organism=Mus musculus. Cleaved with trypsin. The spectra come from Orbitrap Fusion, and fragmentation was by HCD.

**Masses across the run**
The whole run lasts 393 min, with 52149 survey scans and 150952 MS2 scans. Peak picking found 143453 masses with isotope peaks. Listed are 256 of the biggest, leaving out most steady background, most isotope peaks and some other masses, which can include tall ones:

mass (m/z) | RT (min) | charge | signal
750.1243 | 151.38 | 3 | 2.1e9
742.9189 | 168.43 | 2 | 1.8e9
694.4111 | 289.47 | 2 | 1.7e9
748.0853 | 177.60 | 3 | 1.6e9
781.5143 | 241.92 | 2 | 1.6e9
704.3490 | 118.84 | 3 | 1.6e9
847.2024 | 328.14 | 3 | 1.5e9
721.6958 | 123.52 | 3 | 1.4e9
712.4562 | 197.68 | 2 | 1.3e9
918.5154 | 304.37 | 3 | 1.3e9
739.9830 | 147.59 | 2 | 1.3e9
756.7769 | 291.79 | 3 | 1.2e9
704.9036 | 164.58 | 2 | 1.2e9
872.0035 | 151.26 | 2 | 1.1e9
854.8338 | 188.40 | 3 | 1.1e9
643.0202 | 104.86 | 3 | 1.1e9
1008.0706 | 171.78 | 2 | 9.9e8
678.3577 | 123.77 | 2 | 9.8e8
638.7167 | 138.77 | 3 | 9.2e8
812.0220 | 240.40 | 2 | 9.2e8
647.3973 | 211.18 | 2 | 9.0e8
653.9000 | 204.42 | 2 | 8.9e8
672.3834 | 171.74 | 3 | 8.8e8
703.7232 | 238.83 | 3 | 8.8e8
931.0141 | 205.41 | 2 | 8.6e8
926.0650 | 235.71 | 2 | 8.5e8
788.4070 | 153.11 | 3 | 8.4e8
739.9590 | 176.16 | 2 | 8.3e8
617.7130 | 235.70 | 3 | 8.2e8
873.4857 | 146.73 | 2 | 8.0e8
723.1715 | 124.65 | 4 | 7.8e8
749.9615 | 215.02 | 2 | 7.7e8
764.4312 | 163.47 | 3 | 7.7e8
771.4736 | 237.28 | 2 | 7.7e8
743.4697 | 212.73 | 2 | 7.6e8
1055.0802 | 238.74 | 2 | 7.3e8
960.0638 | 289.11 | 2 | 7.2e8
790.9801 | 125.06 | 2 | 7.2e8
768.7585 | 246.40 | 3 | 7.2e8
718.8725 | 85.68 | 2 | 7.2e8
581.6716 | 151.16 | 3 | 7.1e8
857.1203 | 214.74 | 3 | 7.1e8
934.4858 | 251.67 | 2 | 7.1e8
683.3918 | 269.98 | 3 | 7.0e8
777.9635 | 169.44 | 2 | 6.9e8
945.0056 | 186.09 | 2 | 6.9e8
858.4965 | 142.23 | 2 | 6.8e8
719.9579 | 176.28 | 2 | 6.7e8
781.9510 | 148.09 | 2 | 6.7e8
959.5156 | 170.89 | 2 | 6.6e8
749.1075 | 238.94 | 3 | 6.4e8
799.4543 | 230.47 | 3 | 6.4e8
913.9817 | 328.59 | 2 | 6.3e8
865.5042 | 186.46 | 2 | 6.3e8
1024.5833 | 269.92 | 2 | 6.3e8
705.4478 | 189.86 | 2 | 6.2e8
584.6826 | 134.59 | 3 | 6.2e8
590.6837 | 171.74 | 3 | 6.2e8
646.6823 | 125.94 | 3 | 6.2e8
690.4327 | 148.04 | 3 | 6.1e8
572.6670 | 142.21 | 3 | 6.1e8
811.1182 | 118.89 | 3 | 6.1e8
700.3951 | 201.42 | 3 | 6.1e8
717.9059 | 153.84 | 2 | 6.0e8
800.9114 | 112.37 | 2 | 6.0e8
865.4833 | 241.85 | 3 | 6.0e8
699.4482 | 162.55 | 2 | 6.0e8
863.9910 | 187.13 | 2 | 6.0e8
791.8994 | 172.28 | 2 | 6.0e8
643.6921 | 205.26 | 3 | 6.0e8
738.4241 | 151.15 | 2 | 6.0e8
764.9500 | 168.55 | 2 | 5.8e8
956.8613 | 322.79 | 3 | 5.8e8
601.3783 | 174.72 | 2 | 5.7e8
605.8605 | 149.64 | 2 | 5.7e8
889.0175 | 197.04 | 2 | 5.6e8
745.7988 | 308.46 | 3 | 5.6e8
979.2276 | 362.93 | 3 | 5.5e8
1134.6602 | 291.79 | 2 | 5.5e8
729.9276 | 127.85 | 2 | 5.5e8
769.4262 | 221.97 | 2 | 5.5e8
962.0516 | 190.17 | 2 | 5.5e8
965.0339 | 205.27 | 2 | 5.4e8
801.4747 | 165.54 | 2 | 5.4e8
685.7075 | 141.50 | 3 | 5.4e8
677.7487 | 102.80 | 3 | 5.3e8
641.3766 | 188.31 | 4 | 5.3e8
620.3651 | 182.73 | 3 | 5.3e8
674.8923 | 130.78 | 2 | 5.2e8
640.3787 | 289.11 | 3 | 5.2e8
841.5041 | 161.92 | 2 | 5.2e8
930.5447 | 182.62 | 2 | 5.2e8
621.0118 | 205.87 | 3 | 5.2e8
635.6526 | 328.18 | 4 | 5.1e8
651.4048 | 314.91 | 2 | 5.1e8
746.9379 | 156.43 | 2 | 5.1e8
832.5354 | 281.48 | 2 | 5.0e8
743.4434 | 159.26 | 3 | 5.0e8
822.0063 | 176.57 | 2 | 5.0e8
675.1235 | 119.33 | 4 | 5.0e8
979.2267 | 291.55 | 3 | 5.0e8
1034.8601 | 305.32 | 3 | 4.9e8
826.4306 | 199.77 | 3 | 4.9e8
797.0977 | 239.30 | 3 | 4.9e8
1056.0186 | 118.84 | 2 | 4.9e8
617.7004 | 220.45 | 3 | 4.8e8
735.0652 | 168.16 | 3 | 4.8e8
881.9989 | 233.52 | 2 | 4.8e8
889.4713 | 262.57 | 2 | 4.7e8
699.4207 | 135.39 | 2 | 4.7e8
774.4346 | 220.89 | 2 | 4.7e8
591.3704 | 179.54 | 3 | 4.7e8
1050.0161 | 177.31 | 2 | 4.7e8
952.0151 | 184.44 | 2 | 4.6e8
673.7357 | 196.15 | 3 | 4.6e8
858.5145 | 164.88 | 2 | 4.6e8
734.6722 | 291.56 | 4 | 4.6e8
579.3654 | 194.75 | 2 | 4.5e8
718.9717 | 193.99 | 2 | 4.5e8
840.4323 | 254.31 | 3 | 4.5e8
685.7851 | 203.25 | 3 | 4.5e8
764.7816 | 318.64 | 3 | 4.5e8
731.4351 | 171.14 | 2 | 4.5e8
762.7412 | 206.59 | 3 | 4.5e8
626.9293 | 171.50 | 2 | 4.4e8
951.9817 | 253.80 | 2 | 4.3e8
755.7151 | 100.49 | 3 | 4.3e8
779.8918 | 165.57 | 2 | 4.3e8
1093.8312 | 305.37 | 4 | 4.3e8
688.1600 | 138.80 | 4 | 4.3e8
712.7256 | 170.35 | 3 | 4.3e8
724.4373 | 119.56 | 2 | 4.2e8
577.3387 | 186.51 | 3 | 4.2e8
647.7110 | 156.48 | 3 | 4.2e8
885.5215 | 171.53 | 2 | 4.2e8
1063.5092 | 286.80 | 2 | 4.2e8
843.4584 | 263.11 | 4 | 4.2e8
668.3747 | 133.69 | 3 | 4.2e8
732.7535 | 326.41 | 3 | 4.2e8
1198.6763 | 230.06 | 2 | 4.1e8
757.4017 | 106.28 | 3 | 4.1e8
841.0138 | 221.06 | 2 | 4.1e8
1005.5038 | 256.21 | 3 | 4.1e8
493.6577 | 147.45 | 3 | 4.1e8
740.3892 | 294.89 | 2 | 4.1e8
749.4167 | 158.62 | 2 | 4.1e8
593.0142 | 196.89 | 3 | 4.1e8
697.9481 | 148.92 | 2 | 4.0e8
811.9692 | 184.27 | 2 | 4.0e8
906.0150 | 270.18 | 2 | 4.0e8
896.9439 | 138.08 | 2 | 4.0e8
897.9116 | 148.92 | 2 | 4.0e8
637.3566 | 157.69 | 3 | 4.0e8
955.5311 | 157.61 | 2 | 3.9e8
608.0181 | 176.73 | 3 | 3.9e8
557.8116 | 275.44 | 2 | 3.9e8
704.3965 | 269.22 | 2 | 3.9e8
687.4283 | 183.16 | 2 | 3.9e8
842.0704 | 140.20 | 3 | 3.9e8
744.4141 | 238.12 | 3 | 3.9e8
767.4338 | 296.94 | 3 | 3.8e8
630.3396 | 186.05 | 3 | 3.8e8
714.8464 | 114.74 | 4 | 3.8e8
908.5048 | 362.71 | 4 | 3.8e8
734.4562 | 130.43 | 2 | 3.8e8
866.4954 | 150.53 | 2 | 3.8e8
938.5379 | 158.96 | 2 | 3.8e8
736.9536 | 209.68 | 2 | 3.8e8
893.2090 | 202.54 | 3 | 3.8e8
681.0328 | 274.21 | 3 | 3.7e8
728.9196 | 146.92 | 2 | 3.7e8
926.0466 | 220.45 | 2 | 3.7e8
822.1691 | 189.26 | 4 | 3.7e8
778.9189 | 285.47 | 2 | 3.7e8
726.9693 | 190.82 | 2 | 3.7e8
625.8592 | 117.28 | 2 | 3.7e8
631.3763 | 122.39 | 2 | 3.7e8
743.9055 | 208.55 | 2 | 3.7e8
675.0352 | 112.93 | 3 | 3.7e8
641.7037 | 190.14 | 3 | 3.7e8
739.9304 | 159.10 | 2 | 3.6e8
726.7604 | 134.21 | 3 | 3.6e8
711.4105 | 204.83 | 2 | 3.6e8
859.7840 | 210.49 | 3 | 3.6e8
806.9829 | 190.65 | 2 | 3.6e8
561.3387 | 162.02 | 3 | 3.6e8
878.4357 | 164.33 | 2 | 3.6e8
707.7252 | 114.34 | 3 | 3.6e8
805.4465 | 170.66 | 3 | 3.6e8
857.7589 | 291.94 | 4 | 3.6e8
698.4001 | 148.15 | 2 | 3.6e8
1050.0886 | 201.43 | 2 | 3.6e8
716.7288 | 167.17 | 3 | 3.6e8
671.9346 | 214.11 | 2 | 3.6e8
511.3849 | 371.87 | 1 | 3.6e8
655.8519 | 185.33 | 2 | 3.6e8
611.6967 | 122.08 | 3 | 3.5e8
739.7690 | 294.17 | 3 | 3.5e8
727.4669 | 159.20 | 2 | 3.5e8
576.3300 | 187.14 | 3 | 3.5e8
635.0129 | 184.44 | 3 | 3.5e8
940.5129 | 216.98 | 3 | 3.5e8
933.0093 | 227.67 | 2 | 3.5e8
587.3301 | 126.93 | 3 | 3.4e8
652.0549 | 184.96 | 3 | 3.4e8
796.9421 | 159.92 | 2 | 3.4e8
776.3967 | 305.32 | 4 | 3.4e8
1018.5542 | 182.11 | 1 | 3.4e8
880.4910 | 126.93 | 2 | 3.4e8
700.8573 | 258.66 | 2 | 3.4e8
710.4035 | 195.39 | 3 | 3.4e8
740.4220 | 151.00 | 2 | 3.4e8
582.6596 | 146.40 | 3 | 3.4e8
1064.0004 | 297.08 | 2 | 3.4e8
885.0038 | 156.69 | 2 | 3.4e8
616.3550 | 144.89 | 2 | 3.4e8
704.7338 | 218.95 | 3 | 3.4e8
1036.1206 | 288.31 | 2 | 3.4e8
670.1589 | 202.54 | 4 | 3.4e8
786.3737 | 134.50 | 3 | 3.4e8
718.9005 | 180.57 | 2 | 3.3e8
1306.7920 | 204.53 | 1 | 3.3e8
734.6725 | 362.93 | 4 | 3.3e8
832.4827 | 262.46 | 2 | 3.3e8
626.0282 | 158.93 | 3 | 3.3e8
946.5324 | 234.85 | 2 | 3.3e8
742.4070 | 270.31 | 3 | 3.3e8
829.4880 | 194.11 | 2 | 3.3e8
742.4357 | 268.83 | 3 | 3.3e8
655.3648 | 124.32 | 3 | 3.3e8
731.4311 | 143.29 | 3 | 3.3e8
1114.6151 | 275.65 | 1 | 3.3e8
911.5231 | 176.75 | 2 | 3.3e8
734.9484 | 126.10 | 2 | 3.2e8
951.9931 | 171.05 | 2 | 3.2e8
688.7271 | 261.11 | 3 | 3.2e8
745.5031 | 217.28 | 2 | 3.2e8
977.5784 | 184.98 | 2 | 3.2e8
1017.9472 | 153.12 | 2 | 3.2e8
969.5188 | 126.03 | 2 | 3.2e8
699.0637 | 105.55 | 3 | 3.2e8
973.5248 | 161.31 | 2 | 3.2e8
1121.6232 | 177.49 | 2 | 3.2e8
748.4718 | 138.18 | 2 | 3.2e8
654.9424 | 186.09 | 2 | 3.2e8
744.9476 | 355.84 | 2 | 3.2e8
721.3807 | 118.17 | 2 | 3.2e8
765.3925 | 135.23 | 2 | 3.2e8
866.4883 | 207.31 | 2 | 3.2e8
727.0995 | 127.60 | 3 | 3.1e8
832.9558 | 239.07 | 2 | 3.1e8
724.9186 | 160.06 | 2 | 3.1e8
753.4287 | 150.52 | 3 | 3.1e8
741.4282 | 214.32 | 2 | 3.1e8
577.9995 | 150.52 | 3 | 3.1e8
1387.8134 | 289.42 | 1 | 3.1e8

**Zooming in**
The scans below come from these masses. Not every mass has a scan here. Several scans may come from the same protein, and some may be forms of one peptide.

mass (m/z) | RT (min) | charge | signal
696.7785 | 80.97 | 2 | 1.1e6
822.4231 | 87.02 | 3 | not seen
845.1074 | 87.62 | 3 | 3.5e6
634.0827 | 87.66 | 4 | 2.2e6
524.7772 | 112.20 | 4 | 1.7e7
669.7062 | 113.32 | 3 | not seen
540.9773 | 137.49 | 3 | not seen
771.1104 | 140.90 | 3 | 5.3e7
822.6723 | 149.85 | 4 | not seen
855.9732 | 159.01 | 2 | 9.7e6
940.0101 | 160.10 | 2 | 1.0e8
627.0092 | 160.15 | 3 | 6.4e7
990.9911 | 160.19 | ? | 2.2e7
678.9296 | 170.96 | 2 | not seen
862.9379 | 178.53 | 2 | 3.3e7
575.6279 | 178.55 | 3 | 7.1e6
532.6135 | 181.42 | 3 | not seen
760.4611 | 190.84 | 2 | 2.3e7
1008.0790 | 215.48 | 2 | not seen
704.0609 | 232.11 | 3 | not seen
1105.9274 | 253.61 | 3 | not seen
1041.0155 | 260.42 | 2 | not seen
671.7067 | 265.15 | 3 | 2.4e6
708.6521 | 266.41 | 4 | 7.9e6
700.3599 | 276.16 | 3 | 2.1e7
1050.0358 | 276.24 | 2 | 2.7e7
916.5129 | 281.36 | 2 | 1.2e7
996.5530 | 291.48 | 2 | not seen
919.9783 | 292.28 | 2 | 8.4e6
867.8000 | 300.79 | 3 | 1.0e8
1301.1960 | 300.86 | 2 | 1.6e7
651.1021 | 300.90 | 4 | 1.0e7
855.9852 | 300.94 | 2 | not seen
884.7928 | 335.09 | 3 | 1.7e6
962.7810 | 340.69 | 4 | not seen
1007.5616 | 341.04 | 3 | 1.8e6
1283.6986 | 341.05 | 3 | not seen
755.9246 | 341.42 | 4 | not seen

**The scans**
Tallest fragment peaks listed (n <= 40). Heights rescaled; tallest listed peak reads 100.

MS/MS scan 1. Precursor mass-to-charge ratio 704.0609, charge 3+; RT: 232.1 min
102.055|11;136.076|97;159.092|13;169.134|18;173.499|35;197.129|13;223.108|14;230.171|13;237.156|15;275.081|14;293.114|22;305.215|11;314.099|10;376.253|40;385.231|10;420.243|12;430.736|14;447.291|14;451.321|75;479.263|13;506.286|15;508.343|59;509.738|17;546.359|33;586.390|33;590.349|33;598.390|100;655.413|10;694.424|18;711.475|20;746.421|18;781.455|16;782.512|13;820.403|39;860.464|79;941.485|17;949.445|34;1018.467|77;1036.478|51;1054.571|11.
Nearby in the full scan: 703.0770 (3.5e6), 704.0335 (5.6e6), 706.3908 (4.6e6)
Best match: [+304.2071]-APIC[+57.0215]NPVLC[+57.0215]SWGK[+304.2071] (confidence 90%)
From: S-formylglutathione hydrolase (Esd, Q9R0P3)
Fragment annotation: imm(W) = 159.092 | intact tag = 305.215 | b1 = 376.253 | y1 = 451.321 | y2 = 508.343 | b3 = 586.390 | y3 = 694.424 | b4 = 746.421 | y4 = 781.455 | b5 = 860.464 | y5 = 941.485 | y6 = 1054.571

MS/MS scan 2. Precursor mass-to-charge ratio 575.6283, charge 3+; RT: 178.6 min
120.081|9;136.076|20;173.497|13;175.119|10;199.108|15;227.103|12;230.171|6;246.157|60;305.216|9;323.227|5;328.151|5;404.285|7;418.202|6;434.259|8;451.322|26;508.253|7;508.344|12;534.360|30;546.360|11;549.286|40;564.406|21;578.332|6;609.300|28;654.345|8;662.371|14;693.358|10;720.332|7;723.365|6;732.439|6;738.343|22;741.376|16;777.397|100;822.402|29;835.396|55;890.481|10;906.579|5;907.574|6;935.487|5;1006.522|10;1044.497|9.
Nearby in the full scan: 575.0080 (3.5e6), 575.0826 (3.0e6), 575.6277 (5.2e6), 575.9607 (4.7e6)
Best match: [+304.2071]-EDIDLPETFDAR (confidence 99%)
From: Cathepsin B (Ctsb, P10605)
Fragment annotation: imm(F) = 120.081 | y1 = 175.119 | int. PE-CO = 199.108 | int. PE = 227.103 | y2 = 246.157 | intact tag = 305.216 | int. PET = 328.151 | y7++ = 418.202 | b1 = 434.259 | y4 = 508.253 | b2 = 549.286 | y5 = 609.300 | b3 = 662.371 | y6-H2O = 720.332 | y6 = 738.343 | b4 = 777.397 | y7 = 835.396 | b5 = 890.481

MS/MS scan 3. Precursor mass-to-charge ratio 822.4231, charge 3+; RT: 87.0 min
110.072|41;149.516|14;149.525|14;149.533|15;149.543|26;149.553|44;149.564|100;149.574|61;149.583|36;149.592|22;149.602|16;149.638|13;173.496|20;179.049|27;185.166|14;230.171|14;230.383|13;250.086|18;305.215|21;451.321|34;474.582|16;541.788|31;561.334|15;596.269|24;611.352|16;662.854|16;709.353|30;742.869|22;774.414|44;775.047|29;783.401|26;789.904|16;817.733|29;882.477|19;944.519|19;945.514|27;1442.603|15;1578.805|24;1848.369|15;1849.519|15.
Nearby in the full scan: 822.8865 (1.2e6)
Best match: [+304.2071]-QQQQQHIEC[+57.0215]VVC[+57.0215]GDK[+304.2071] (confidence 99%)
From: COUP transcription factor 2 (Nr2f2, P43135)
Fragment annotation: imm(H) = 110.072 | intact tag = 305.215 | y1 = 451.321 | b6++ = 541.788 | b2 = 561.334 | b8++ = 662.854 | b9++ = 742.869 | y4 = 783.401 | y5 = 882.477 | b5 = 945.514

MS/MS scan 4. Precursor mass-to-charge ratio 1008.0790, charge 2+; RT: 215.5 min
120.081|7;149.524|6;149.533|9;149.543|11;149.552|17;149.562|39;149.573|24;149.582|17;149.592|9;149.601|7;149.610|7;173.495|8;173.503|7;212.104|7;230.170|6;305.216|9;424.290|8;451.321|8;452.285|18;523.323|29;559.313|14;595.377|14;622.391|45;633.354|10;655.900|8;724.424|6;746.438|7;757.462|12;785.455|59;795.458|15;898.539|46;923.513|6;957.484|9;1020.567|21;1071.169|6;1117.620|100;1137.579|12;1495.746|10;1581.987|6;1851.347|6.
Best match: [+304.2071]-FAVYLPPQAESGK[+304.2071] (confidence 99%)
From: S-formylglutathione hydrolase (Esd, Q9R0P3)
Fragment annotation: imm(F) = 120.081 | intact tag = 305.216 | a1 = 424.290 | y1 = 451.321 | b1 = 452.285 | b2 = 523.323 | y8++ = 559.313 | y3 = 595.377 | b3 = 622.391 | y4 = 724.424 | a4 = 757.462 | b4 = 785.455 | y5 = 795.458 | b5 = 898.539 | y6 = 923.513 | y7 = 1020.567 | y8 = 1117.620

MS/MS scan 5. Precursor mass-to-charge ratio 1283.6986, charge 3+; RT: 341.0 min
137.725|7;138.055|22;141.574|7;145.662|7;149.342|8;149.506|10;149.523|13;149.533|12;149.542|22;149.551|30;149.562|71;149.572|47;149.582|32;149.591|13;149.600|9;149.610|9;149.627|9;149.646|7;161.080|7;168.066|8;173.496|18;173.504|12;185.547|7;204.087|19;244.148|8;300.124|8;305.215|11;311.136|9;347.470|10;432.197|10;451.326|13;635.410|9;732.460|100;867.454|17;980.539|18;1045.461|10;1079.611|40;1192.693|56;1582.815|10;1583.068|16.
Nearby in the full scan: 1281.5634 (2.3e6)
Best match: [+304.2071]-DVGFGSLVLPSGSVAGSLAPSTLPAGNVFN[+0.9840]PPSK[+304.2071] (confidence 30%) / [+304.2071]-DVGFGSLVLPSGSVAGSLAPSTLPAGN[+0.9840]VFNPPSK[+304.2071] (confidence 20%) / [+304.2071]-DVGFGSLVLPSGSVAGSLAPSTLPAGNVFNPPSK[+304.2071] with an M+1 precursor (confidence 5%) / other (confidence 45%)
Deamidation and a 13C precursor both add about 1 Da.
From: SR-related and CTD-associated factor 8 (Scaf8, Q6DID3), if the peptide is right
Fragment annotation (first sequence): intact tag = 305.215 | y1 = 451.326 | y3 = 635.410 | y4 = 732.460 | b6 = 867.454 | b7 = 980.539 | b8 = 1079.611 | b9 = 1192.693

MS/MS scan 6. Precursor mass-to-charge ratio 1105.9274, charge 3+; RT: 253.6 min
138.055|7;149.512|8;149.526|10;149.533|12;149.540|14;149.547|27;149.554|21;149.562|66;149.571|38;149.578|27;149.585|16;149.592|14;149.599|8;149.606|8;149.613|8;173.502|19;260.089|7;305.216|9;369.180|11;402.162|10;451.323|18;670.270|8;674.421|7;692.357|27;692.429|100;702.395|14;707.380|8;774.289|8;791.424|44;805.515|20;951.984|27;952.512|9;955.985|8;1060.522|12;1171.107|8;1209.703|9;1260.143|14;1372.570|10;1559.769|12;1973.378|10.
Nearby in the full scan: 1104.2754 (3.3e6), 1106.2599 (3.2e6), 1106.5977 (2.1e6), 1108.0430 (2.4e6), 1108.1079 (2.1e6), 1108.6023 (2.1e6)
Best match: [+304.2071]-ANSDVPGDVADDVPVAQETVQVIPGSK[+304.2071] (confidence 90%)
From: Oxysterol-binding protein-related protein 2 (Osbpl2, Q8BX94)
Fragment annotation: intact tag = 305.216 | int. DVPG = 369.180 | y1 = 451.323 | y4-H2O = 674.421 | b4 = 692.357 | y4 = 692.429 | b5 = 791.424 | y5 = 805.515 | b8 = 1060.522 | b13 = 1559.769

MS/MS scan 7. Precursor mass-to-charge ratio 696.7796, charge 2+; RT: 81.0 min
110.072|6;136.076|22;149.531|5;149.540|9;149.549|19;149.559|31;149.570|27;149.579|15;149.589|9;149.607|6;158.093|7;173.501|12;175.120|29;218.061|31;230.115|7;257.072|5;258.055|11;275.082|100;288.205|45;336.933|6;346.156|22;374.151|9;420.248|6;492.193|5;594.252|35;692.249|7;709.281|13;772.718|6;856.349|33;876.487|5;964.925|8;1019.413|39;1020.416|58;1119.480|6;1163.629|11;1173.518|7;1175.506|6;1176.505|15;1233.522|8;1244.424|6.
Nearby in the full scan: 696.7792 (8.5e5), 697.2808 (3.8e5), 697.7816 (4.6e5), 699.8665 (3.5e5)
Best match: C[+57.0215]GGVYFDC[+57.0215]C[+57.0215]VR (confidence 99%)
From: Leucine-rich repeat-containing protein 58 (Lrrc58, Q3UGP9)
Fragment annotation: imm(Y) = 136.076 | y1-NH3 = 158.093 | y1 = 175.120 | b2 = 218.061 | b3-H2O = 257.072 | b3 = 275.082 | a4 = 346.156 | b4 = 374.151 | y4 = 594.252 | y5-NH3 = 692.249 | y5 = 709.281 | y6 = 856.349 | y7 = 1019.413 | y9 = 1175.506

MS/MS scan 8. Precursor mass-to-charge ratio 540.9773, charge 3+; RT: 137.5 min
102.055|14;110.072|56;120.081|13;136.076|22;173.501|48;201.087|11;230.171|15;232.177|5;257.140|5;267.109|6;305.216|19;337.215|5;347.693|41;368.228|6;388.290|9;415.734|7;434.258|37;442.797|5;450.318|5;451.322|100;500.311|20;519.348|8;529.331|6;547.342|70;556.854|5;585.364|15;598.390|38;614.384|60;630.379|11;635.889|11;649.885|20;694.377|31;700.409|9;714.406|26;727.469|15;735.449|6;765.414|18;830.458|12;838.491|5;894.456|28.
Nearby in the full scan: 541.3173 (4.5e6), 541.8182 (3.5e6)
Best match: [+304.2071]-EIM[+15.9949]AEIYK[+304.2071] (confidence 99%)
From: Cathepsin B (Ctsb, P10605)
Fragment annotation: imm(E) = 102.055 | imm(Y) = 136.076 | int. AE = 201.087 | intact tag = 305.216 | b1 = 434.258 | y1 = 451.322 | a2 = 519.348 | b2-H2O = 529.331 | b2 = 547.342 | y2 = 614.384 | b3-CH4SO = 630.379 | b3 = 694.377 | y3 = 727.469 | b4 = 765.414 | b5-CH4SO = 830.458 | b5 = 894.456

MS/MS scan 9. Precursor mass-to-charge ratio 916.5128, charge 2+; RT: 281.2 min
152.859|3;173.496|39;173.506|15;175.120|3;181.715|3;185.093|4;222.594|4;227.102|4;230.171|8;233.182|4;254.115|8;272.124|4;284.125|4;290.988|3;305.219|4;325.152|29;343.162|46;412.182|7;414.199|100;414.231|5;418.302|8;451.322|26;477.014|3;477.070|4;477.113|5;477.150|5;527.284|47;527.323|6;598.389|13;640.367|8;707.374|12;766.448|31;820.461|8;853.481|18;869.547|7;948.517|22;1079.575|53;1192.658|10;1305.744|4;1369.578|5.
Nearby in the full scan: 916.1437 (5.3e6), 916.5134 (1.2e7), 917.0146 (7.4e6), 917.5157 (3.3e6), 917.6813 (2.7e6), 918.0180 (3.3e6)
Best match: [+42.0106]-AASAALILPESPSMK[+304.2071] (confidence 99%)
From: COMM domain-containing protein 10 (Commd10, Q8JZY2)
Fragment annotation: b2 = 185.093 | int. PE = 227.102 | b3-H2O = 254.115 | b3 = 272.124 | b4-H2O = 325.152 | b4 = 343.162 | b5 = 414.199 | y1 = 451.322 | b6 = 527.284 | b7 = 640.367 | y4 = 766.448 | y5 = 853.481 | y7 = 1079.575 | y8 = 1192.658 | y9 = 1305.744
Likely co-fragmented peptide: [+304.2071]-LC[+57.0215]ELQPGEQC[+57.0215]C[+57.0215]VVGTLFK[+304.2071] [z=3] - y2 = 598.389 | b3 = 707.374 | b4 = 820.461 | y5 = 869.547 | b5 = 948.517

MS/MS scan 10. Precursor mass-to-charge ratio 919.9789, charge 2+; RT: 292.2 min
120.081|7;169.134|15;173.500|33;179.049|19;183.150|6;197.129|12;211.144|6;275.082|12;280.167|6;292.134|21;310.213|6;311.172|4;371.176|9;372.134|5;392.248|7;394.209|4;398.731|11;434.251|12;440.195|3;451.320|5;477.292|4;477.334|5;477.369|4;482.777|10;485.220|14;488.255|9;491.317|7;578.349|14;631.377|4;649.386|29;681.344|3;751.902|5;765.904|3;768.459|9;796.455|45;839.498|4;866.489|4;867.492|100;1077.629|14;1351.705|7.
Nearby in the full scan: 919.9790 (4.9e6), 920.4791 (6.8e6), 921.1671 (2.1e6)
Best match: [+304.2071]-SVSAFAPIC[+57.0215]NPVLC[+57.0215] (confidence 99%)
From: S-formylglutathione hydrolase (Esd, Q9R0P3)
Fragment annotation: imm(F) = 120.081 | int. PV-CO = 169.134 | y1 = 179.049 | int. PI-CO = 183.150 | int. PV = 197.129 | int. PI = 211.144 | int. C[+57.0215]N = 275.082 | y2 = 292.134 | int. PVL = 310.213 | int. NPV = 311.172 | int. PIC[+57.0215] = 371.176 | int. C[+57.0215]NP = 372.134 | b1 = 392.248 | int. PIC[+57.0215]N = 485.220 | y4 = 488.255 | b2 = 491.317 | b3 = 578.349 | b4-H2O = 631.377 | b4 = 649.386 | int. PIC[+57.0215]NPV = 681.344 | a5 = 768.459 | b5 = 796.455 | a6 = 839.498 | b6 = 867.492 | b8 = 1077.629 | b10 = 1351.705

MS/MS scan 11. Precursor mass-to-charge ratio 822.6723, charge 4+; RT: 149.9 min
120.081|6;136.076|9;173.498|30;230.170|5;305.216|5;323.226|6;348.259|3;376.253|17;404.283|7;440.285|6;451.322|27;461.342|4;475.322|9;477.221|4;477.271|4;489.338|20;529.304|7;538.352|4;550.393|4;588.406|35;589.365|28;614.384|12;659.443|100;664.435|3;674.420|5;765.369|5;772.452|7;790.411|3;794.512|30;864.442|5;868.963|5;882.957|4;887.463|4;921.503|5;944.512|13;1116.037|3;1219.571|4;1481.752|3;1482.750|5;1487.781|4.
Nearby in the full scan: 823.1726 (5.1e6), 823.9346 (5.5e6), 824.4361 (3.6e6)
Best match: unknown

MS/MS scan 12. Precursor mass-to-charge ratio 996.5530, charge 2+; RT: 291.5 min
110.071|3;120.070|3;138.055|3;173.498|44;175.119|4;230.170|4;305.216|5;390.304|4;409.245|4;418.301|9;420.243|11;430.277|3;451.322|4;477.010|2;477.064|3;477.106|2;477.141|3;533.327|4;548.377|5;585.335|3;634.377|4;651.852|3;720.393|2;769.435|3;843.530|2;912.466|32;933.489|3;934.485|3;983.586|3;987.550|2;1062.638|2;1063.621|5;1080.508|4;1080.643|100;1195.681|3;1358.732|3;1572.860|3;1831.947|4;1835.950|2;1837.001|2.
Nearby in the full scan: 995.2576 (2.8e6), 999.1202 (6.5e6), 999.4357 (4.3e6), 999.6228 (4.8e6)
Best match: [+304.2071]-DLTYDPPTLLELAAR (confidence 99%)
From: Leucine-rich repeat-containing protein 58 (Lrrc58, Q3UGP9)
Fragment annotation: y1 = 175.119 | intact tag = 305.216 | int. PPTL = 409.245 | b1 = 420.243 | y4 = 430.277 | b2 = 533.327 | b3 = 634.377 | b5 = 912.466 | y9 = 983.586 | precursor-H2O++ = 987.550 | y10-H2O = 1062.638 | y10-NH3 = 1063.621 | y10 = 1080.643 | y11 = 1195.681 | y12 = 1358.732 | y14 = 1572.860

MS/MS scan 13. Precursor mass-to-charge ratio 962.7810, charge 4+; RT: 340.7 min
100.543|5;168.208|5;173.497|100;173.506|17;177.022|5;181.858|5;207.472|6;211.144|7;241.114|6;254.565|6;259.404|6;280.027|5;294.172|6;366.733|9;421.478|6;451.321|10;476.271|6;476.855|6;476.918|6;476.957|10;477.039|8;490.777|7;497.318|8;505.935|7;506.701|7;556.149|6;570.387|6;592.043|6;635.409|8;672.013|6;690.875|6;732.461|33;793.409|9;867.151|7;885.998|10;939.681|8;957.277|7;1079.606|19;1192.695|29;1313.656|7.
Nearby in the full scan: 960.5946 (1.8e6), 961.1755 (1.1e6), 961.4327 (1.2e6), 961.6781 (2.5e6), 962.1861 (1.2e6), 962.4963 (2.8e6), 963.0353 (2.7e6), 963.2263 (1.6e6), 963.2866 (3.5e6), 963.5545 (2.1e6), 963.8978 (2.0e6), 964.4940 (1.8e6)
Best match: [+304.2071]-DVGFGSLVLPSGSVAGSLAPSTLPAGNVFNPPSK[+304.2071] (confidence 60%) / other (confidence 40%)
From: SR-related and CTD-associated factor 8 (Scaf8, Q6DID3), if the peptide is right
Fragment annotation: y4++ = 366.733 | y1 = 451.321 | y3 = 635.409 | y4 = 732.461 | b8 = 1079.606 | b9 = 1192.695

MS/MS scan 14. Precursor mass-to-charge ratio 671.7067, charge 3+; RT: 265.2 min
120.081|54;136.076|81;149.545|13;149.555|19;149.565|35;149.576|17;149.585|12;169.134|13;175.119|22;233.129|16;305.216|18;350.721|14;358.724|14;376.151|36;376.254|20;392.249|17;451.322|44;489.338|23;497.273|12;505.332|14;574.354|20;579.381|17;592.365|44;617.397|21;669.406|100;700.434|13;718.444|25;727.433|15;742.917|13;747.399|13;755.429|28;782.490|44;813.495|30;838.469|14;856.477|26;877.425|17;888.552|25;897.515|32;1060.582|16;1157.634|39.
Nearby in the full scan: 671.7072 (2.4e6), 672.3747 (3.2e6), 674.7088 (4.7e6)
Best match: [+304.2071]-SISYTPYDLPGNLLR (confidence 99%)
From: Leucine-rich repeat-containing protein 58 (Lrrc58, Q3UGP9)
Fragment annotation: imm(Y) = 136.076 | y1 = 175.119 | intact tag = 305.216 | int. PYD = 376.151 | b1 = 392.249 | b2 = 505.332 | b3-H2O = 574.354 | b3 = 592.365 | y6 = 669.406 | a4 = 727.433 | b4 = 755.429 | y7 = 782.490 | b5-H2O = 838.469 | b5 = 856.477 | y8 = 897.515 | y9 = 1060.582 | y10 = 1157.634

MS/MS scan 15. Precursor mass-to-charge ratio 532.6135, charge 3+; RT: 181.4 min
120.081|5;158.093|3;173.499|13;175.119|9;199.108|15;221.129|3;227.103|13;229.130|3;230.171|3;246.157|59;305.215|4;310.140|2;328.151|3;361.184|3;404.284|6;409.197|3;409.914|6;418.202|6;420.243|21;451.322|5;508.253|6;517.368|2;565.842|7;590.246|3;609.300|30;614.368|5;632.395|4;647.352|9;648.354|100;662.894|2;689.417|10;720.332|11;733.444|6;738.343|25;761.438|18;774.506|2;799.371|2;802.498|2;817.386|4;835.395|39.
Relative to scan 2, the neutral mass is about 129.04 Da lighter. Shared peaks include scan 2's y1, y2, y4, y5, y6, y7 and y7++. Moved by the same mass: that scan's b2 to 420.243 (b1 here), b4 to 648.354 (b3 here), b5 to 761.438 (b4 here).
Best match: [+304.2071]-DIDLPETFDAR (confidence 99%)
From: Cathepsin B (Ctsb, P10605)
Fragment annotation: imm(F) = 120.081 | y1-NH3 = 158.093 | y1 = 175.119 | int. PE-CO = 199.108 | int. PE = 227.103 | y2-NH3 = 229.130 | y2 = 246.157 | intact tag = 305.215 | int. PET-H2O = 310.140 | int. PET = 328.151 | y3 = 361.184 | y7-H2O++ = 409.197 | y7++ = 418.202 | b1 = 420.243 | y4 = 508.253 | int. PETFD = 590.246 | y5 = 609.300 | b3 = 648.354 | y6-H2O = 720.332 | a4 = 733.444 | y6 = 738.343 | b4 = 761.438 | y7-H2O = 817.386 | y7 = 835.395

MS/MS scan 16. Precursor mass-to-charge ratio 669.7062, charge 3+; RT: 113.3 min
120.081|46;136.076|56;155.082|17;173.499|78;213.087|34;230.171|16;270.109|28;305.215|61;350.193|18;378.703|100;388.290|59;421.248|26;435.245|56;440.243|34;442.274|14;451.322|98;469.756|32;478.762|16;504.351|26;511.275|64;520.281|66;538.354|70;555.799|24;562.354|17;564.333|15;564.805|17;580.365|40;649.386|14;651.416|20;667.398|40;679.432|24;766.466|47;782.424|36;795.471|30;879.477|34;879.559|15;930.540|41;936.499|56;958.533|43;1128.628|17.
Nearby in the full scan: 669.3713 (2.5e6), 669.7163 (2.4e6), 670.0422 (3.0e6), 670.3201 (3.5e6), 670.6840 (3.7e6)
Best match: K[+304.2071]AFSGYLGPDESK[+304.2071] (confidence 95%)
From: S-formylglutathione hydrolase (Esd, Q9R0P3)
Fragment annotation: imm(F) = 120.081 | imm(Y) = 136.076 | int. GP = 155.082 | int. PD = 213.087 | int. GPD = 270.109 | intact tag = 305.215 | y5++ = 440.243 | y1 = 451.322 | b2 = 504.351 | y2 = 538.354 | y3-H2O = 649.386 | b3 = 651.416 | y3 = 667.398 | y4 = 782.424 | b5 = 795.471 | y5 = 879.477 | a6 = 930.540 | y6 = 936.499 | b6 = 958.533

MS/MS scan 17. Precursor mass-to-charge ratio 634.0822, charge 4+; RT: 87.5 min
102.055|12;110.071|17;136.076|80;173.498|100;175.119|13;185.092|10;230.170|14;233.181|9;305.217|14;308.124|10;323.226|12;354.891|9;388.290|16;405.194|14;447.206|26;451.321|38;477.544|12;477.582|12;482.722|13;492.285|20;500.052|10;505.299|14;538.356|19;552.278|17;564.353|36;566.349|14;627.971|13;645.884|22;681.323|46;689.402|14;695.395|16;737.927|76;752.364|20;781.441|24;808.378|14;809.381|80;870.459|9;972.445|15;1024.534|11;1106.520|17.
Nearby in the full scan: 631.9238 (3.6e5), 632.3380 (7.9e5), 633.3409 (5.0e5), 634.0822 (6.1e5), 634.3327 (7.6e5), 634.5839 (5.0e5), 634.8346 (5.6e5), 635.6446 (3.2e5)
Best match: [+304.2071]-SC[+57.0215]EAGYSPSYK[+304.2071]EDK[+304.2071] (confidence 99%)
From: Cathepsin B (Ctsb, P10605)
Fragment annotation: imm(E) = 102.055 | imm(Y) = 136.076 | int. SP = 185.092 | intact tag = 305.217 | int. GYS = 308.124 | y1 = 451.321 | y7+++ = 492.285 | b2 = 552.278 | y4++ = 564.353 | y2 = 566.349 | y5++ = 645.884 | b3 = 681.323 | y6++ = 689.402 | y3 = 695.395 | y7++ = 737.927 | b4 = 752.364 | y8++ = 781.441 | b5 = 809.381 | b6 = 972.445 | int. PSYK[+304.2071]ED = 1024.534

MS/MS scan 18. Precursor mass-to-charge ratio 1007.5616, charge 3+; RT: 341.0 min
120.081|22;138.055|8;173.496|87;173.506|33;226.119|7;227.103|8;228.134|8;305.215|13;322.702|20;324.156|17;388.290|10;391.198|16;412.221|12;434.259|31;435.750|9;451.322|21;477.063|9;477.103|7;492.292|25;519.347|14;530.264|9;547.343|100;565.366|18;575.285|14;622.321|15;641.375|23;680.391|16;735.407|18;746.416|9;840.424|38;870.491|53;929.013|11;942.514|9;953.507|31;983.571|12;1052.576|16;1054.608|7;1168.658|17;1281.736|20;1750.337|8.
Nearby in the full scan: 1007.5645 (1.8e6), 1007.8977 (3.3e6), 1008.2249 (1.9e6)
Best match: [+304.2071]-EIPPELANLPSLNYLVLC[+57.0215]DNK[+304.2071] (confidence 99%)
From: Leucine-rich repeat-containing protein 58 (Lrrc58, Q3UGP9)
Fragment annotation: int. PE = 227.103 | int. NL = 228.134 | intact tag = 305.215 | int. PPE = 324.156 | int. LNY = 391.198 | int. NLPS = 412.221 | b1 = 434.259 | y1 = 451.322 | a2 = 519.347 | b2 = 547.343 | y2 = 565.366 | int. PSLNY = 575.285 | int. PPELAN = 622.321 | y3 = 680.391 | y4 = 840.424 | b5 = 870.491 | y5 = 953.507 | b6 = 983.571 | y6 = 1052.576 | b7 = 1054.608 | b8 = 1168.658 | b9 = 1281.736

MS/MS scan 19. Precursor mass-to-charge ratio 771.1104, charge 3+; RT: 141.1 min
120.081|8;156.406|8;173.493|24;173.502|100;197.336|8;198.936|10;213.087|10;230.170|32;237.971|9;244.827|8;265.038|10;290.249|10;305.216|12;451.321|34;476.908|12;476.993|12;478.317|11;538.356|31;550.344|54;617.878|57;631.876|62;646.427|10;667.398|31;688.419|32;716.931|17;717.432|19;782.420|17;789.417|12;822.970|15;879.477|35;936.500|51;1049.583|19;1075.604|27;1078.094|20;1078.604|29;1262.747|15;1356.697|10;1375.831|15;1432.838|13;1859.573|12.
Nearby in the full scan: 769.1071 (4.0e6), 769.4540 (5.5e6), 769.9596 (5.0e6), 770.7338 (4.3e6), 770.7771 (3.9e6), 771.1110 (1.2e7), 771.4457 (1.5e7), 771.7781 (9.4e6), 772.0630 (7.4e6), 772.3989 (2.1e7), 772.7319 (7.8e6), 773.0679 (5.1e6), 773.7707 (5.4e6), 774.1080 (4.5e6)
Compared with scan 16, the neutral mass is about 304.21 Da heavier. The peaks in common include scan 16's y1, y2, y3, y4, y5 and y6. Moved by the same mass: that scan's b6 to 1262.747.
Best match: [+304.2071]-K[+304.2071]AFSGYLGPDESK[+304.2071] (confidence 99%)
From: S-formylglutathione hydrolase (Esd, Q9R0P3)
Fragment annotation: imm(F) = 120.081 | int. PD = 213.087 | intact tag = 305.216 | y1 = 451.321 | b3++ = 478.317 | y2 = 538.356 | b5++ = 550.344 | b6++ = 631.876 | y3 = 667.398 | b7++ = 688.419 | b8++ = 716.931 | b8++ isotope = 717.432 | y4 = 782.420 | b10++ = 822.970 | y5 = 879.477 | y6 = 936.500 | y7 = 1049.583 | b6 = 1262.747 | y10 = 1356.697 | b7 = 1375.831 | b8 = 1432.838

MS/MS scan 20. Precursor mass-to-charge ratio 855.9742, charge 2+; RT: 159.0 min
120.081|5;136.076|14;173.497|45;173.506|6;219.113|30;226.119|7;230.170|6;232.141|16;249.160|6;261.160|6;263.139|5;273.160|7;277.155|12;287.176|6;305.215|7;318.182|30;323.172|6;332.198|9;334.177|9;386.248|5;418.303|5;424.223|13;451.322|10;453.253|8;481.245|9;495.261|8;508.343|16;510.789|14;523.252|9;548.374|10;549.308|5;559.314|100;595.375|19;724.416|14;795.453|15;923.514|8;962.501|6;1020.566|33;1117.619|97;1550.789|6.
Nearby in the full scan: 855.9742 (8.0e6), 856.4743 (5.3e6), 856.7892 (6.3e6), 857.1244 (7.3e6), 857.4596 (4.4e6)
Compared with scan 4, this peptide measures about 304.21 Da lighter. The peaks in common include scan 4's y1, y3, y4, y5, y6, y7, y8 and y8++. Shifted by that mass: that scan's b2 to 219.113, b3 to 318.182, b4 to 481.245.
Best match: FAVYLPPQAESGK[+304.2071] (confidence 99%)
From: S-formylglutathione hydrolase (Esd, Q9R0P3)
Fragment annotation: imm(F) = 120.081 | imm(Y) = 136.076 | b2 = 219.113 | int. PQ = 226.119 | int. YL-CO = 249.160 | int. VY = 263.139 | int. YL = 277.155 | intact tag = 305.215 | b3 = 318.182 | int. PPQ = 323.172 | int. AVY = 334.177 | y1 = 451.322 | y6-H2O++ = 453.253 | b4 = 481.245 | y2 = 508.343 | y7++ = 510.789 | int. PPQAE = 523.252 | y8++ = 559.314 | y3 = 595.375 | y4 = 724.416 | y5 = 795.453 | y6 = 923.514 | y7 = 1020.566 | y8 = 1117.619

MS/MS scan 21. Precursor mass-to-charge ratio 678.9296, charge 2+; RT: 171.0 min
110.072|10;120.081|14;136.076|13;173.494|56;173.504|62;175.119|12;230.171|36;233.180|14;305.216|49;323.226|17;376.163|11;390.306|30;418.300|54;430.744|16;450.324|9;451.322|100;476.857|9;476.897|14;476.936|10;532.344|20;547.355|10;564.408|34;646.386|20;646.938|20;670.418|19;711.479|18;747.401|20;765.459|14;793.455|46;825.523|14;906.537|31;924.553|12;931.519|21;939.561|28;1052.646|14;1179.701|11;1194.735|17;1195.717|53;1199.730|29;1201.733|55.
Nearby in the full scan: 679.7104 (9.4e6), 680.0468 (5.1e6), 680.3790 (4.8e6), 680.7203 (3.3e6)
Best match: [+304.2071]-LGGNFIK[+304.2071] (confidence 98%)
From: Leucine-rich repeat-containing protein 58 (Lrrc58, Q3UGP9)
Fragment annotation: imm(F) = 120.081 | intact tag = 305.216 | int. GGNF = 376.163 | a1 = 390.306 | b1 = 418.300 | y1 = 451.322 | b3 = 532.344 | y2 = 564.408 | b4 = 646.386 | precursor-NH3++ = 670.418 | y3 = 711.479 | a5 = 765.459 | b5 = 793.455 | y4 = 825.523 | b6 = 906.537 | y6 = 939.561

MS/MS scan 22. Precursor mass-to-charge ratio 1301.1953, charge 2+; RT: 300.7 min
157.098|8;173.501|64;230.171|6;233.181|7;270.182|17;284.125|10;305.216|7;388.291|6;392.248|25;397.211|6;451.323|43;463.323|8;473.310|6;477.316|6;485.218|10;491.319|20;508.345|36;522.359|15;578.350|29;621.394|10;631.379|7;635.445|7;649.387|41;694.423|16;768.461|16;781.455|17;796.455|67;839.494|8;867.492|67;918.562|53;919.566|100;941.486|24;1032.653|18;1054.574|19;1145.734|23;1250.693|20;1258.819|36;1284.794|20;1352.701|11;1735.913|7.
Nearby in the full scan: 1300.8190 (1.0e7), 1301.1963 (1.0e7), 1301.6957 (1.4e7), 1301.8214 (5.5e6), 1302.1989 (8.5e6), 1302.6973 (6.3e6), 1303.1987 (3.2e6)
Against scan 1, this peptide measures about 491.22 Da heavier. The peaks in common include that scan's y1, y2, y3, y4, y5 and y6.
Best match: [+304.2071]-SVSAFAPIC[+57.0215]NPVLC[+57.0215]SWGK[+304.2071] (confidence 99%)
From: S-formylglutathione hydrolase (Esd, Q9R0P3)
Fragment annotation: intact tag = 305.216 | b1 = 392.248 | y1 = 451.323 | a2 = 463.323 | b2-H2O = 473.310 | int. PIC[+57.0215]N = 485.218 | b2 = 491.319 | y2 = 508.345 | b3 = 578.350 | a4 = 621.394 | b4-H2O = 631.379 | b4 = 649.387 | y3 = 694.423 | a5 = 768.461 | y4 = 781.455 | b5 = 796.455 | a6 = 839.494 | b6 = 867.492 | y5 = 941.486 | y6 = 1054.574 | y8 = 1250.693

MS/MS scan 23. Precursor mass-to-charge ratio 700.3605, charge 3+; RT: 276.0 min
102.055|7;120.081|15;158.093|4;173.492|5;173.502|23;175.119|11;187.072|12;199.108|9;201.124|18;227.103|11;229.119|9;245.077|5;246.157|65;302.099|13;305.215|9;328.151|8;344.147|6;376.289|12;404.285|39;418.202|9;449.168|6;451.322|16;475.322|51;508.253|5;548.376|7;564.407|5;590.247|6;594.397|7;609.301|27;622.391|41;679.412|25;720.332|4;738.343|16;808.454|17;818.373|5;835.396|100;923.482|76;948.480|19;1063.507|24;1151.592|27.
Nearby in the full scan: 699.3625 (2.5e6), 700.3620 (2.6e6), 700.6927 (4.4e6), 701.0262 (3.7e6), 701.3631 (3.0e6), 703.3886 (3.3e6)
Compared with scan 2, the neutral mass is about 374.20 Da heavier. Shared peaks include scan 2's y1, y2, y4, y5, y6, y7 and y7++. Moved by the same mass: scan 2's b1 to 808.454 (b5 here), b2 to 923.482 (b6 here), b4 to 1151.592 (b8 here).
Best match: [+304.2071]-VAFGEDIDLPETFDAR (confidence 99%)
From: Cathepsin B (Ctsb, P10605)
Fragment annotation: imm(E) = 102.055 | imm(F) = 120.081 | y1-NH3 = 158.093 | y1 = 175.119 | int. GE = 187.072 | int. PE-CO = 199.108 | int. DI-CO = 201.124 | int. PE = 227.103 | int. DI = 229.119 | int. ED = 245.077 | y2 = 246.157 | int. GED = 302.099 | intact tag = 305.215 | int. PET = 328.151 | int. DID = 344.147 | a1 = 376.289 | b1 = 404.285 | y7++ = 418.202 | int. FGED = 449.168 | b2 = 475.322 | y4 = 508.253 | int. PETFD = 590.247 | a3 = 594.397 | y5 = 609.301 | b3 = 622.391 | b4 = 679.412 | y6-H2O = 720.332 | y6 = 738.343 | b5 = 808.454 | y7-NH3 = 818.373 | y7 = 835.396 | b6 = 923.482 | y8 = 948.480 | y9 = 1063.507 | b8 = 1151.592

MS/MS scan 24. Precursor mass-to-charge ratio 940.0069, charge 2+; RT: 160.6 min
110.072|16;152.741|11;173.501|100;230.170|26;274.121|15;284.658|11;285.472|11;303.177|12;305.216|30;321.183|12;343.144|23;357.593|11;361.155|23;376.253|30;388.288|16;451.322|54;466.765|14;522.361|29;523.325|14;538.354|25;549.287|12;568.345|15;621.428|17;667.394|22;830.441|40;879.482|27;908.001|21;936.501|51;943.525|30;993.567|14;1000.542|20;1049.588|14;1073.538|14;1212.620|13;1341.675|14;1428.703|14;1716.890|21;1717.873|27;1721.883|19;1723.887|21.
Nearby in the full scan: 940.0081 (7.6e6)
Compared with scan 16, the neutral mass is about 128.10 Da lighter. Recurring here: scan 16's y1, y2, y3, y5 and y6. Shifted by that mass: scan 16's b2 to 376.253 (b1 here), b3 to 523.325 (b2 here), b6 to 830.441 (b5 here).
Best match: [+304.2071]-AFSGYLGPDESK[+304.2071] (confidence 99%)
From: S-formylglutathione hydrolase (Esd, Q9R0P3)
Fragment annotation: intact tag = 305.216 | b1 = 376.253 | y1 = 451.322 | b2 = 523.325 | y2 = 538.354 | y3 = 667.394 | b5 = 830.441 | y5 = 879.482 | y6 = 936.501 | b6 = 943.525 | b7 = 1000.542 | y7 = 1049.588 | b9 = 1212.620 | b10 = 1341.675 | b11 = 1428.703

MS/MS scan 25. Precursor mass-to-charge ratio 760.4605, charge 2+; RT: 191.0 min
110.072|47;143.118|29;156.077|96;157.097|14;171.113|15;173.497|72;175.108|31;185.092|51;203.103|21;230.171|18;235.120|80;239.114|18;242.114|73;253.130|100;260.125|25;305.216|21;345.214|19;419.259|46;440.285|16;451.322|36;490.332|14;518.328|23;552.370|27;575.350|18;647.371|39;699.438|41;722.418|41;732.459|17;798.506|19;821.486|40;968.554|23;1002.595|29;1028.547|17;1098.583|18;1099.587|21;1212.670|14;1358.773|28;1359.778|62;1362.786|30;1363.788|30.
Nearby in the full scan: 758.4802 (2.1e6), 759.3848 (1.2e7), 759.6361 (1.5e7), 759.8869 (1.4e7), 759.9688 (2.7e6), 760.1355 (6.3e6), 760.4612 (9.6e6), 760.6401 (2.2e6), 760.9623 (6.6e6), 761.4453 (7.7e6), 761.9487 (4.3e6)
Best match: unassigned

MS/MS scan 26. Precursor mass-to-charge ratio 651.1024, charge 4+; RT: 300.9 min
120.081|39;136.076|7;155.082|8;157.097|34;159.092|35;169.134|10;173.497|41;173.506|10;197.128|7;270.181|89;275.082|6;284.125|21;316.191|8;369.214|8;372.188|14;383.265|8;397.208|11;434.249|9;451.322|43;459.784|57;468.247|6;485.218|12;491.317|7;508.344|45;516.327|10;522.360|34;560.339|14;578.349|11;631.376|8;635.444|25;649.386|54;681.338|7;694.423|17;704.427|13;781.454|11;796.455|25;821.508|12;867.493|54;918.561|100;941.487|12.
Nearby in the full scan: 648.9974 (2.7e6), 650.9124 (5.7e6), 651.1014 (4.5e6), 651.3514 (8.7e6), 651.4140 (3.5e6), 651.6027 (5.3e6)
Same neutral mass as scan 22, at another charge and at about the same time. The peaks in common include scan 22's b4, b5, b6, y1, y2, y3, y4 and y5.
Best match: [+304.2071]-SVSAFAPIC[+57.0215]NPVLC[+57.0215]SWGK[+304.2071] (confidence 99%)
From: S-formylglutathione hydrolase (Esd, Q9R0P3)
Fragment annotation: imm(F) = 120.081 | imm(W) = 159.092 | y1 = 451.322 | int. PIC[+57.0215]N = 485.218 | b2 = 491.317 | y2 = 508.344 | b3-H2O = 560.339 | b3 = 578.349 | b4-H2O = 631.376 | b4 = 649.386 | int. PIC[+57.0215]NPV = 681.338 | y3 = 694.423 | y4 = 781.454 | b5 = 796.455 | b6 = 867.493 | y5 = 941.487

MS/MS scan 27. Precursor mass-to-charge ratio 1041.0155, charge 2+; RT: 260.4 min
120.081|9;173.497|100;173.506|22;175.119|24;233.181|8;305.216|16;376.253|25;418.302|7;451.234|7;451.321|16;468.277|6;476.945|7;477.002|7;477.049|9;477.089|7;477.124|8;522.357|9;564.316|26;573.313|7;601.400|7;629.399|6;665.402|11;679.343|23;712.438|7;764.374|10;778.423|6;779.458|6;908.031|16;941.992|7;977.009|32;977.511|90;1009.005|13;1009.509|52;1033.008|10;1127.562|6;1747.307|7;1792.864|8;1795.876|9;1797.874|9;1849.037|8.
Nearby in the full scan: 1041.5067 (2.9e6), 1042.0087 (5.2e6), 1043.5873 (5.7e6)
Best match: [+304.2071]-AMSIM[+15.9949]NSFVTDIFER (confidence 60%) / [+304.2071]-AM[+15.9949]SIMNSFVTDIFER (confidence 30%)
These differ only in where the modification sits.
From: Histone H2B type 1-A (H2bc1, P70696)
Fragment annotation (first sequence): imm(F) = 120.081 | y1 = 175.119 | intact tag = 305.216 | b1 = 376.253 | y3 = 451.234 | y4 = 564.316 | y5 = 679.343 | y8-NH3 = 1009.509

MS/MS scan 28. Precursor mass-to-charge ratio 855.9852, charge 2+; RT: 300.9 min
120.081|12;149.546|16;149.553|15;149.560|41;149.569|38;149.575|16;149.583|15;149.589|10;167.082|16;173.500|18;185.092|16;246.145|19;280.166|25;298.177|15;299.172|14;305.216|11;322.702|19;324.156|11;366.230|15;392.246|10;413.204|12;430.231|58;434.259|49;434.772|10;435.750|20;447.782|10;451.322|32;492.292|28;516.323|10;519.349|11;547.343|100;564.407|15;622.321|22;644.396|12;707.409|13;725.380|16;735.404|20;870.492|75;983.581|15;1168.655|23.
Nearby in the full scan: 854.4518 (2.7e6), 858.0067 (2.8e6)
Against scan 18, the neutral mass is about 1309.71 Da lighter. The peaks in common include that scan's b1, b2, b5, b6 and b8.
Best match: [+304.2071]-EIPPELANLPSLN (confidence 99%)
From: Leucine-rich repeat-containing protein 58 (Lrrc58, Q3UGP9)
Fragment annotation: int. PS-H2O = 167.082 | int. PS = 185.092 | y2 = 246.145 | int. LPS-H2O = 280.166 | int. LPS = 298.177 | int. LAN = 299.172 | intact tag = 305.216 | int. PPE = 324.156 | y4-NH3 = 413.204 | y4 = 430.231 | b1 = 434.259 | a2 = 519.349 | b2 = 547.343 | int. PPELAN = 622.321 | b3 = 644.396 | b5 = 870.492 | b6 = 983.581 | b8 = 1168.655

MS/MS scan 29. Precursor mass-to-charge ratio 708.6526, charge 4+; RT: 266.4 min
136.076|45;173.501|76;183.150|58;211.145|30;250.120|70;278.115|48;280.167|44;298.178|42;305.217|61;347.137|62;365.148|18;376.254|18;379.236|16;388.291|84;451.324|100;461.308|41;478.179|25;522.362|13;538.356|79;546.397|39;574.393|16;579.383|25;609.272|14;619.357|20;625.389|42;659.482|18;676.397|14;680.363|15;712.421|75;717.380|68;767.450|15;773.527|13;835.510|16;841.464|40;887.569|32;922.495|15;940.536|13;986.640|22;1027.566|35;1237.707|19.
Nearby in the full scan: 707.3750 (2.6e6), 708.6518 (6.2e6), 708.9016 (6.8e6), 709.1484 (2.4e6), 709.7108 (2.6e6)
Best match: NYSMIVNNLLK[+304.2071]PISVESSSK[+304.2071] (confidence 99%)
From: Calcyclin-binding protein (Cacybp, Q9CXW3)
Fragment annotation: imm(Y) = 136.076 | int. PI-CO = 183.150 | int. PI = 211.145 | a2 = 250.120 | b2 = 278.115 | int. PIS-H2O = 280.167 | int. PIS = 298.178 | intact tag = 305.217 | b3-H2O = 347.137 | b3 = 365.148 | y1 = 451.324 | b4-H2O = 478.179 | y2 = 538.356 | int. LK[+304.2071] = 546.397 | b5 = 609.272 | y9++ = 619.357 | y3 = 625.389 | int. LLK[+304.2071] = 659.482 | y4 = 712.421 | int. NLLK[+304.2071] = 773.527 | y10++ = 835.510 | y5 = 841.464 | y6 = 940.536 | y7 = 1027.566 | y9 = 1237.707

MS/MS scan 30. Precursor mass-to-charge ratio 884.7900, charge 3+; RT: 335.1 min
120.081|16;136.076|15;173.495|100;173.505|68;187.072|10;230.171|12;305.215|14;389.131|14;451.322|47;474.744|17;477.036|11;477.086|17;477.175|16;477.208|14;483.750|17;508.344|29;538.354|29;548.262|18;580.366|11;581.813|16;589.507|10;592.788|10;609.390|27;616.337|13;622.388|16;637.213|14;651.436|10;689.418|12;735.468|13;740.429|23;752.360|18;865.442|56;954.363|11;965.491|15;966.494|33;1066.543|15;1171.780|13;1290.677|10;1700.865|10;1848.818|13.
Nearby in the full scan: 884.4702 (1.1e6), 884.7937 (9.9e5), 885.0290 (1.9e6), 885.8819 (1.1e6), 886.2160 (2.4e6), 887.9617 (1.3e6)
Best match: unidentified

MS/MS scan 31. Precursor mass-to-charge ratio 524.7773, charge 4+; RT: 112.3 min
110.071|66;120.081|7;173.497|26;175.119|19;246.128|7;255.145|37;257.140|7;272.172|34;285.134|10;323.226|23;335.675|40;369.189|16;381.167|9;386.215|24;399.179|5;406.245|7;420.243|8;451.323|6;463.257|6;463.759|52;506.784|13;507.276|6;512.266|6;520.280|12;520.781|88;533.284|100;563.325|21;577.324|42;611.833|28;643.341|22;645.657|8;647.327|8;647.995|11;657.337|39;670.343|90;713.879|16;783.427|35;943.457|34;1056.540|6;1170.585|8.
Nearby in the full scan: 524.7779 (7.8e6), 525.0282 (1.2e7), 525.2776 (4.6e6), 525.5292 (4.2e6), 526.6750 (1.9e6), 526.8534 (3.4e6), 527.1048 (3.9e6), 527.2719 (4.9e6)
Best match: no confident match

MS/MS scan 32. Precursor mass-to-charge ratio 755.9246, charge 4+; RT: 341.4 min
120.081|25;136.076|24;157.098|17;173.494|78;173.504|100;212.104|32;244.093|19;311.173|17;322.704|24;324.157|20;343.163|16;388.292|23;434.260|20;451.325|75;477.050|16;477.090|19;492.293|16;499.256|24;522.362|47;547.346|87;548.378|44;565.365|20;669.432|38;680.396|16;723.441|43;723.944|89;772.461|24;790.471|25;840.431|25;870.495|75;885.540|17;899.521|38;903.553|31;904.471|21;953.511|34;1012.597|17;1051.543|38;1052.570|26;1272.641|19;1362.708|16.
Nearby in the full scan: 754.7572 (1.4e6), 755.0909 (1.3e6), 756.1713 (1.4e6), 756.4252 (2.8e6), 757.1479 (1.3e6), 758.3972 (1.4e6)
Same neutral mass as scan 18, in a different charge state and at about the same time. The peaks in common include that scan's b2, b5, y1, y2, y3, y4, y5 and y6.
Best match: [+304.2071]-EIPPELANLPSLNYLVLC[+57.0215]DNK[+304.2071] (confidence 90%)
From: Leucine-rich repeat-containing protein 58 (Lrrc58, Q3UGP9)
Fragment annotation: imm(Y) = 136.076 | int. PPE = 324.157 | b1 = 434.260 | y1 = 451.325 | b2 = 547.346 | y2 = 565.365 | y3 = 680.396 | b4-H2O = 723.441 | y4 = 840.431 | b5 = 870.495 | y5 = 953.511 | y6 = 1052.570

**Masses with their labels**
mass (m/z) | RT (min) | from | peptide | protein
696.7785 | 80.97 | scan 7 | C[+57.0215]GGVYFDC[+57.0215]C[+57.0215]VR | Lrrc58
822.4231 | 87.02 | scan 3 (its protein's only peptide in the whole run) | [+304.2071]-QQQQQHIEC[+57.0215]VVC[+57.0215]GDK[+304.2071] | Nr2f2 (rests on one peptide)
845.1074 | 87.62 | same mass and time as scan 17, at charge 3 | [+304.2071]-SC[+57.0215]EAGYSPSYK[+304.2071]EDK[+304.2071] | Ctsb
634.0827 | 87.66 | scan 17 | [+304.2071]-SC[+57.0215]EAGYSPSYK[+304.2071]EDK[+304.2071] | Ctsb
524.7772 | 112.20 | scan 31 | unknown | -
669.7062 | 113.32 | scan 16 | K[+304.2071]AFSGYLGPDESK[+304.2071] | Esd
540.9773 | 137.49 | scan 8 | [+304.2071]-EIM[+15.9949]AEIYK[+304.2071] | Ctsb
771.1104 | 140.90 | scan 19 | [+304.2071]-K[+304.2071]AFSGYLGPDESK[+304.2071] | Esd
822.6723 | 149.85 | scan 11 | unknown | -
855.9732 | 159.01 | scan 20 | FAVYLPPQAESGK[+304.2071] | Esd
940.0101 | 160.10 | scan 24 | [+304.2071]-AFSGYLGPDESK[+304.2071] | Esd
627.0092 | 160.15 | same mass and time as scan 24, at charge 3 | [+304.2071]-AFSGYLGPDESK[+304.2071] | Esd
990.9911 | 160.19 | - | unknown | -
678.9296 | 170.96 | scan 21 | [+304.2071]-LGGNFIK[+304.2071] | Lrrc58
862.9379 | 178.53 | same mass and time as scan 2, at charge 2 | [+304.2071]-EDIDLPETFDAR | Ctsb
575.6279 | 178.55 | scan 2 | [+304.2071]-EDIDLPETFDAR | Ctsb
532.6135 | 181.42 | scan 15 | [+304.2071]-DIDLPETFDAR | Ctsb
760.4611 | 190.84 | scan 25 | unknown | -
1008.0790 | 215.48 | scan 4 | [+304.2071]-FAVYLPPQAESGK[+304.2071] | Esd
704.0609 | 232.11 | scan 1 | [+304.2071]-APIC[+57.0215]NPVLC[+57.0215]SWGK[+304.2071] | Esd
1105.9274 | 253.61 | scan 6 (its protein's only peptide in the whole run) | [+304.2071]-ANSDVPGDVADDVPVAQETVQVIPGSK[+304.2071] | Osbpl2 (rests on one peptide)
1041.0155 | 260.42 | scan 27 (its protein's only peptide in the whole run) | [+304.2071]-AMSIM[+15.9949]NSFVTDIFER (site uncertain) | H2bc1 (rests on one peptide)
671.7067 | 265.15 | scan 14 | [+304.2071]-SISYTPYDLPGNLLR | Lrrc58
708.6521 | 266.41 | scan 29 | NYSMIVNNLLK[+304.2071]PISVESSSK[+304.2071] | Cacybp
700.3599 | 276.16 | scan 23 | [+304.2071]-VAFGEDIDLPETFDAR | Ctsb
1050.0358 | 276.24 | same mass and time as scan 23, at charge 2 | [+304.2071]-VAFGEDIDLPETFDAR | Ctsb
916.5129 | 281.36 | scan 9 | [+42.0106]-AASAALILPESPSMK[+304.2071] | Commd10
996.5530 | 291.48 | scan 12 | [+304.2071]-DLTYDPPTLLELAAR | Lrrc58
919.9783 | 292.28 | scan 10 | [+304.2071]-SVSAFAPIC[+57.0215]NPVLC[+57.0215] | Esd
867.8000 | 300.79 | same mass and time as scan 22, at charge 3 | [+304.2071]-SVSAFAPIC[+57.0215]NPVLC[+57.0215]SWGK[+304.2071] | Esd
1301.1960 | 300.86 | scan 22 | [+304.2071]-SVSAFAPIC[+57.0215]NPVLC[+57.0215]SWGK[+304.2071] | Esd
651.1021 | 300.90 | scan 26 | [+304.2071]-SVSAFAPIC[+57.0215]NPVLC[+57.0215]SWGK[+304.2071] | Esd
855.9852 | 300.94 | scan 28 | [+304.2071]-EIPPELANLPSLN | Lrrc58
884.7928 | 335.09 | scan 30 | unknown | -
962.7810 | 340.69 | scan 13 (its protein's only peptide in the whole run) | [+304.2071]-DVGFGSLVLPSGSVAGSLAPSTLPAGNVFNPPSK[+304.2071] (uncertain) | Scaf8, if the peptide is right (rests on one peptide)
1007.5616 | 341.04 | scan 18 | [+304.2071]-EIPPELANLPSLNYLVLC[+57.0215]DNK[+304.2071] | Lrrc58
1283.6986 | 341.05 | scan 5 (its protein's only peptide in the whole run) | [+304.2071]-DVGFGSLVLPSGSVAGSLAPSTLPAGNVFN[+0.9840]PPSK[+304.2071] (only a guess) | Scaf8, if the peptide is right (rests on one peptide)
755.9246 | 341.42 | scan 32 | [+304.2071]-EIPPELANLPSLNYLVLC[+57.0215]DNK[+304.2071] | Lrrc58

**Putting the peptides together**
- Scans 1, 4, 10, 16, 19, 20, 22, 24 and 26: 6 peptides of S-formylglutathione hydrolase (Esd, Q9R0P3). These scans cover residues 32-44 and 168-198 of its 282 residues.
- Scans 2, 8, 15, 17 and 23: 5 peptides of Cathepsin B (Ctsb, P10605). These scans cover residues 72-87, 210-223 and 238-245 of its 339 residues.
- Scans 7, 12, 14, 18, 21, 28 and 32: 6 peptides of Leucine-rich repeat-containing protein 58 (Lrrc58, Q3UGP9). These scans cover residues 168-195, 249-263, 269-283 and 296-306 of its 366 residues.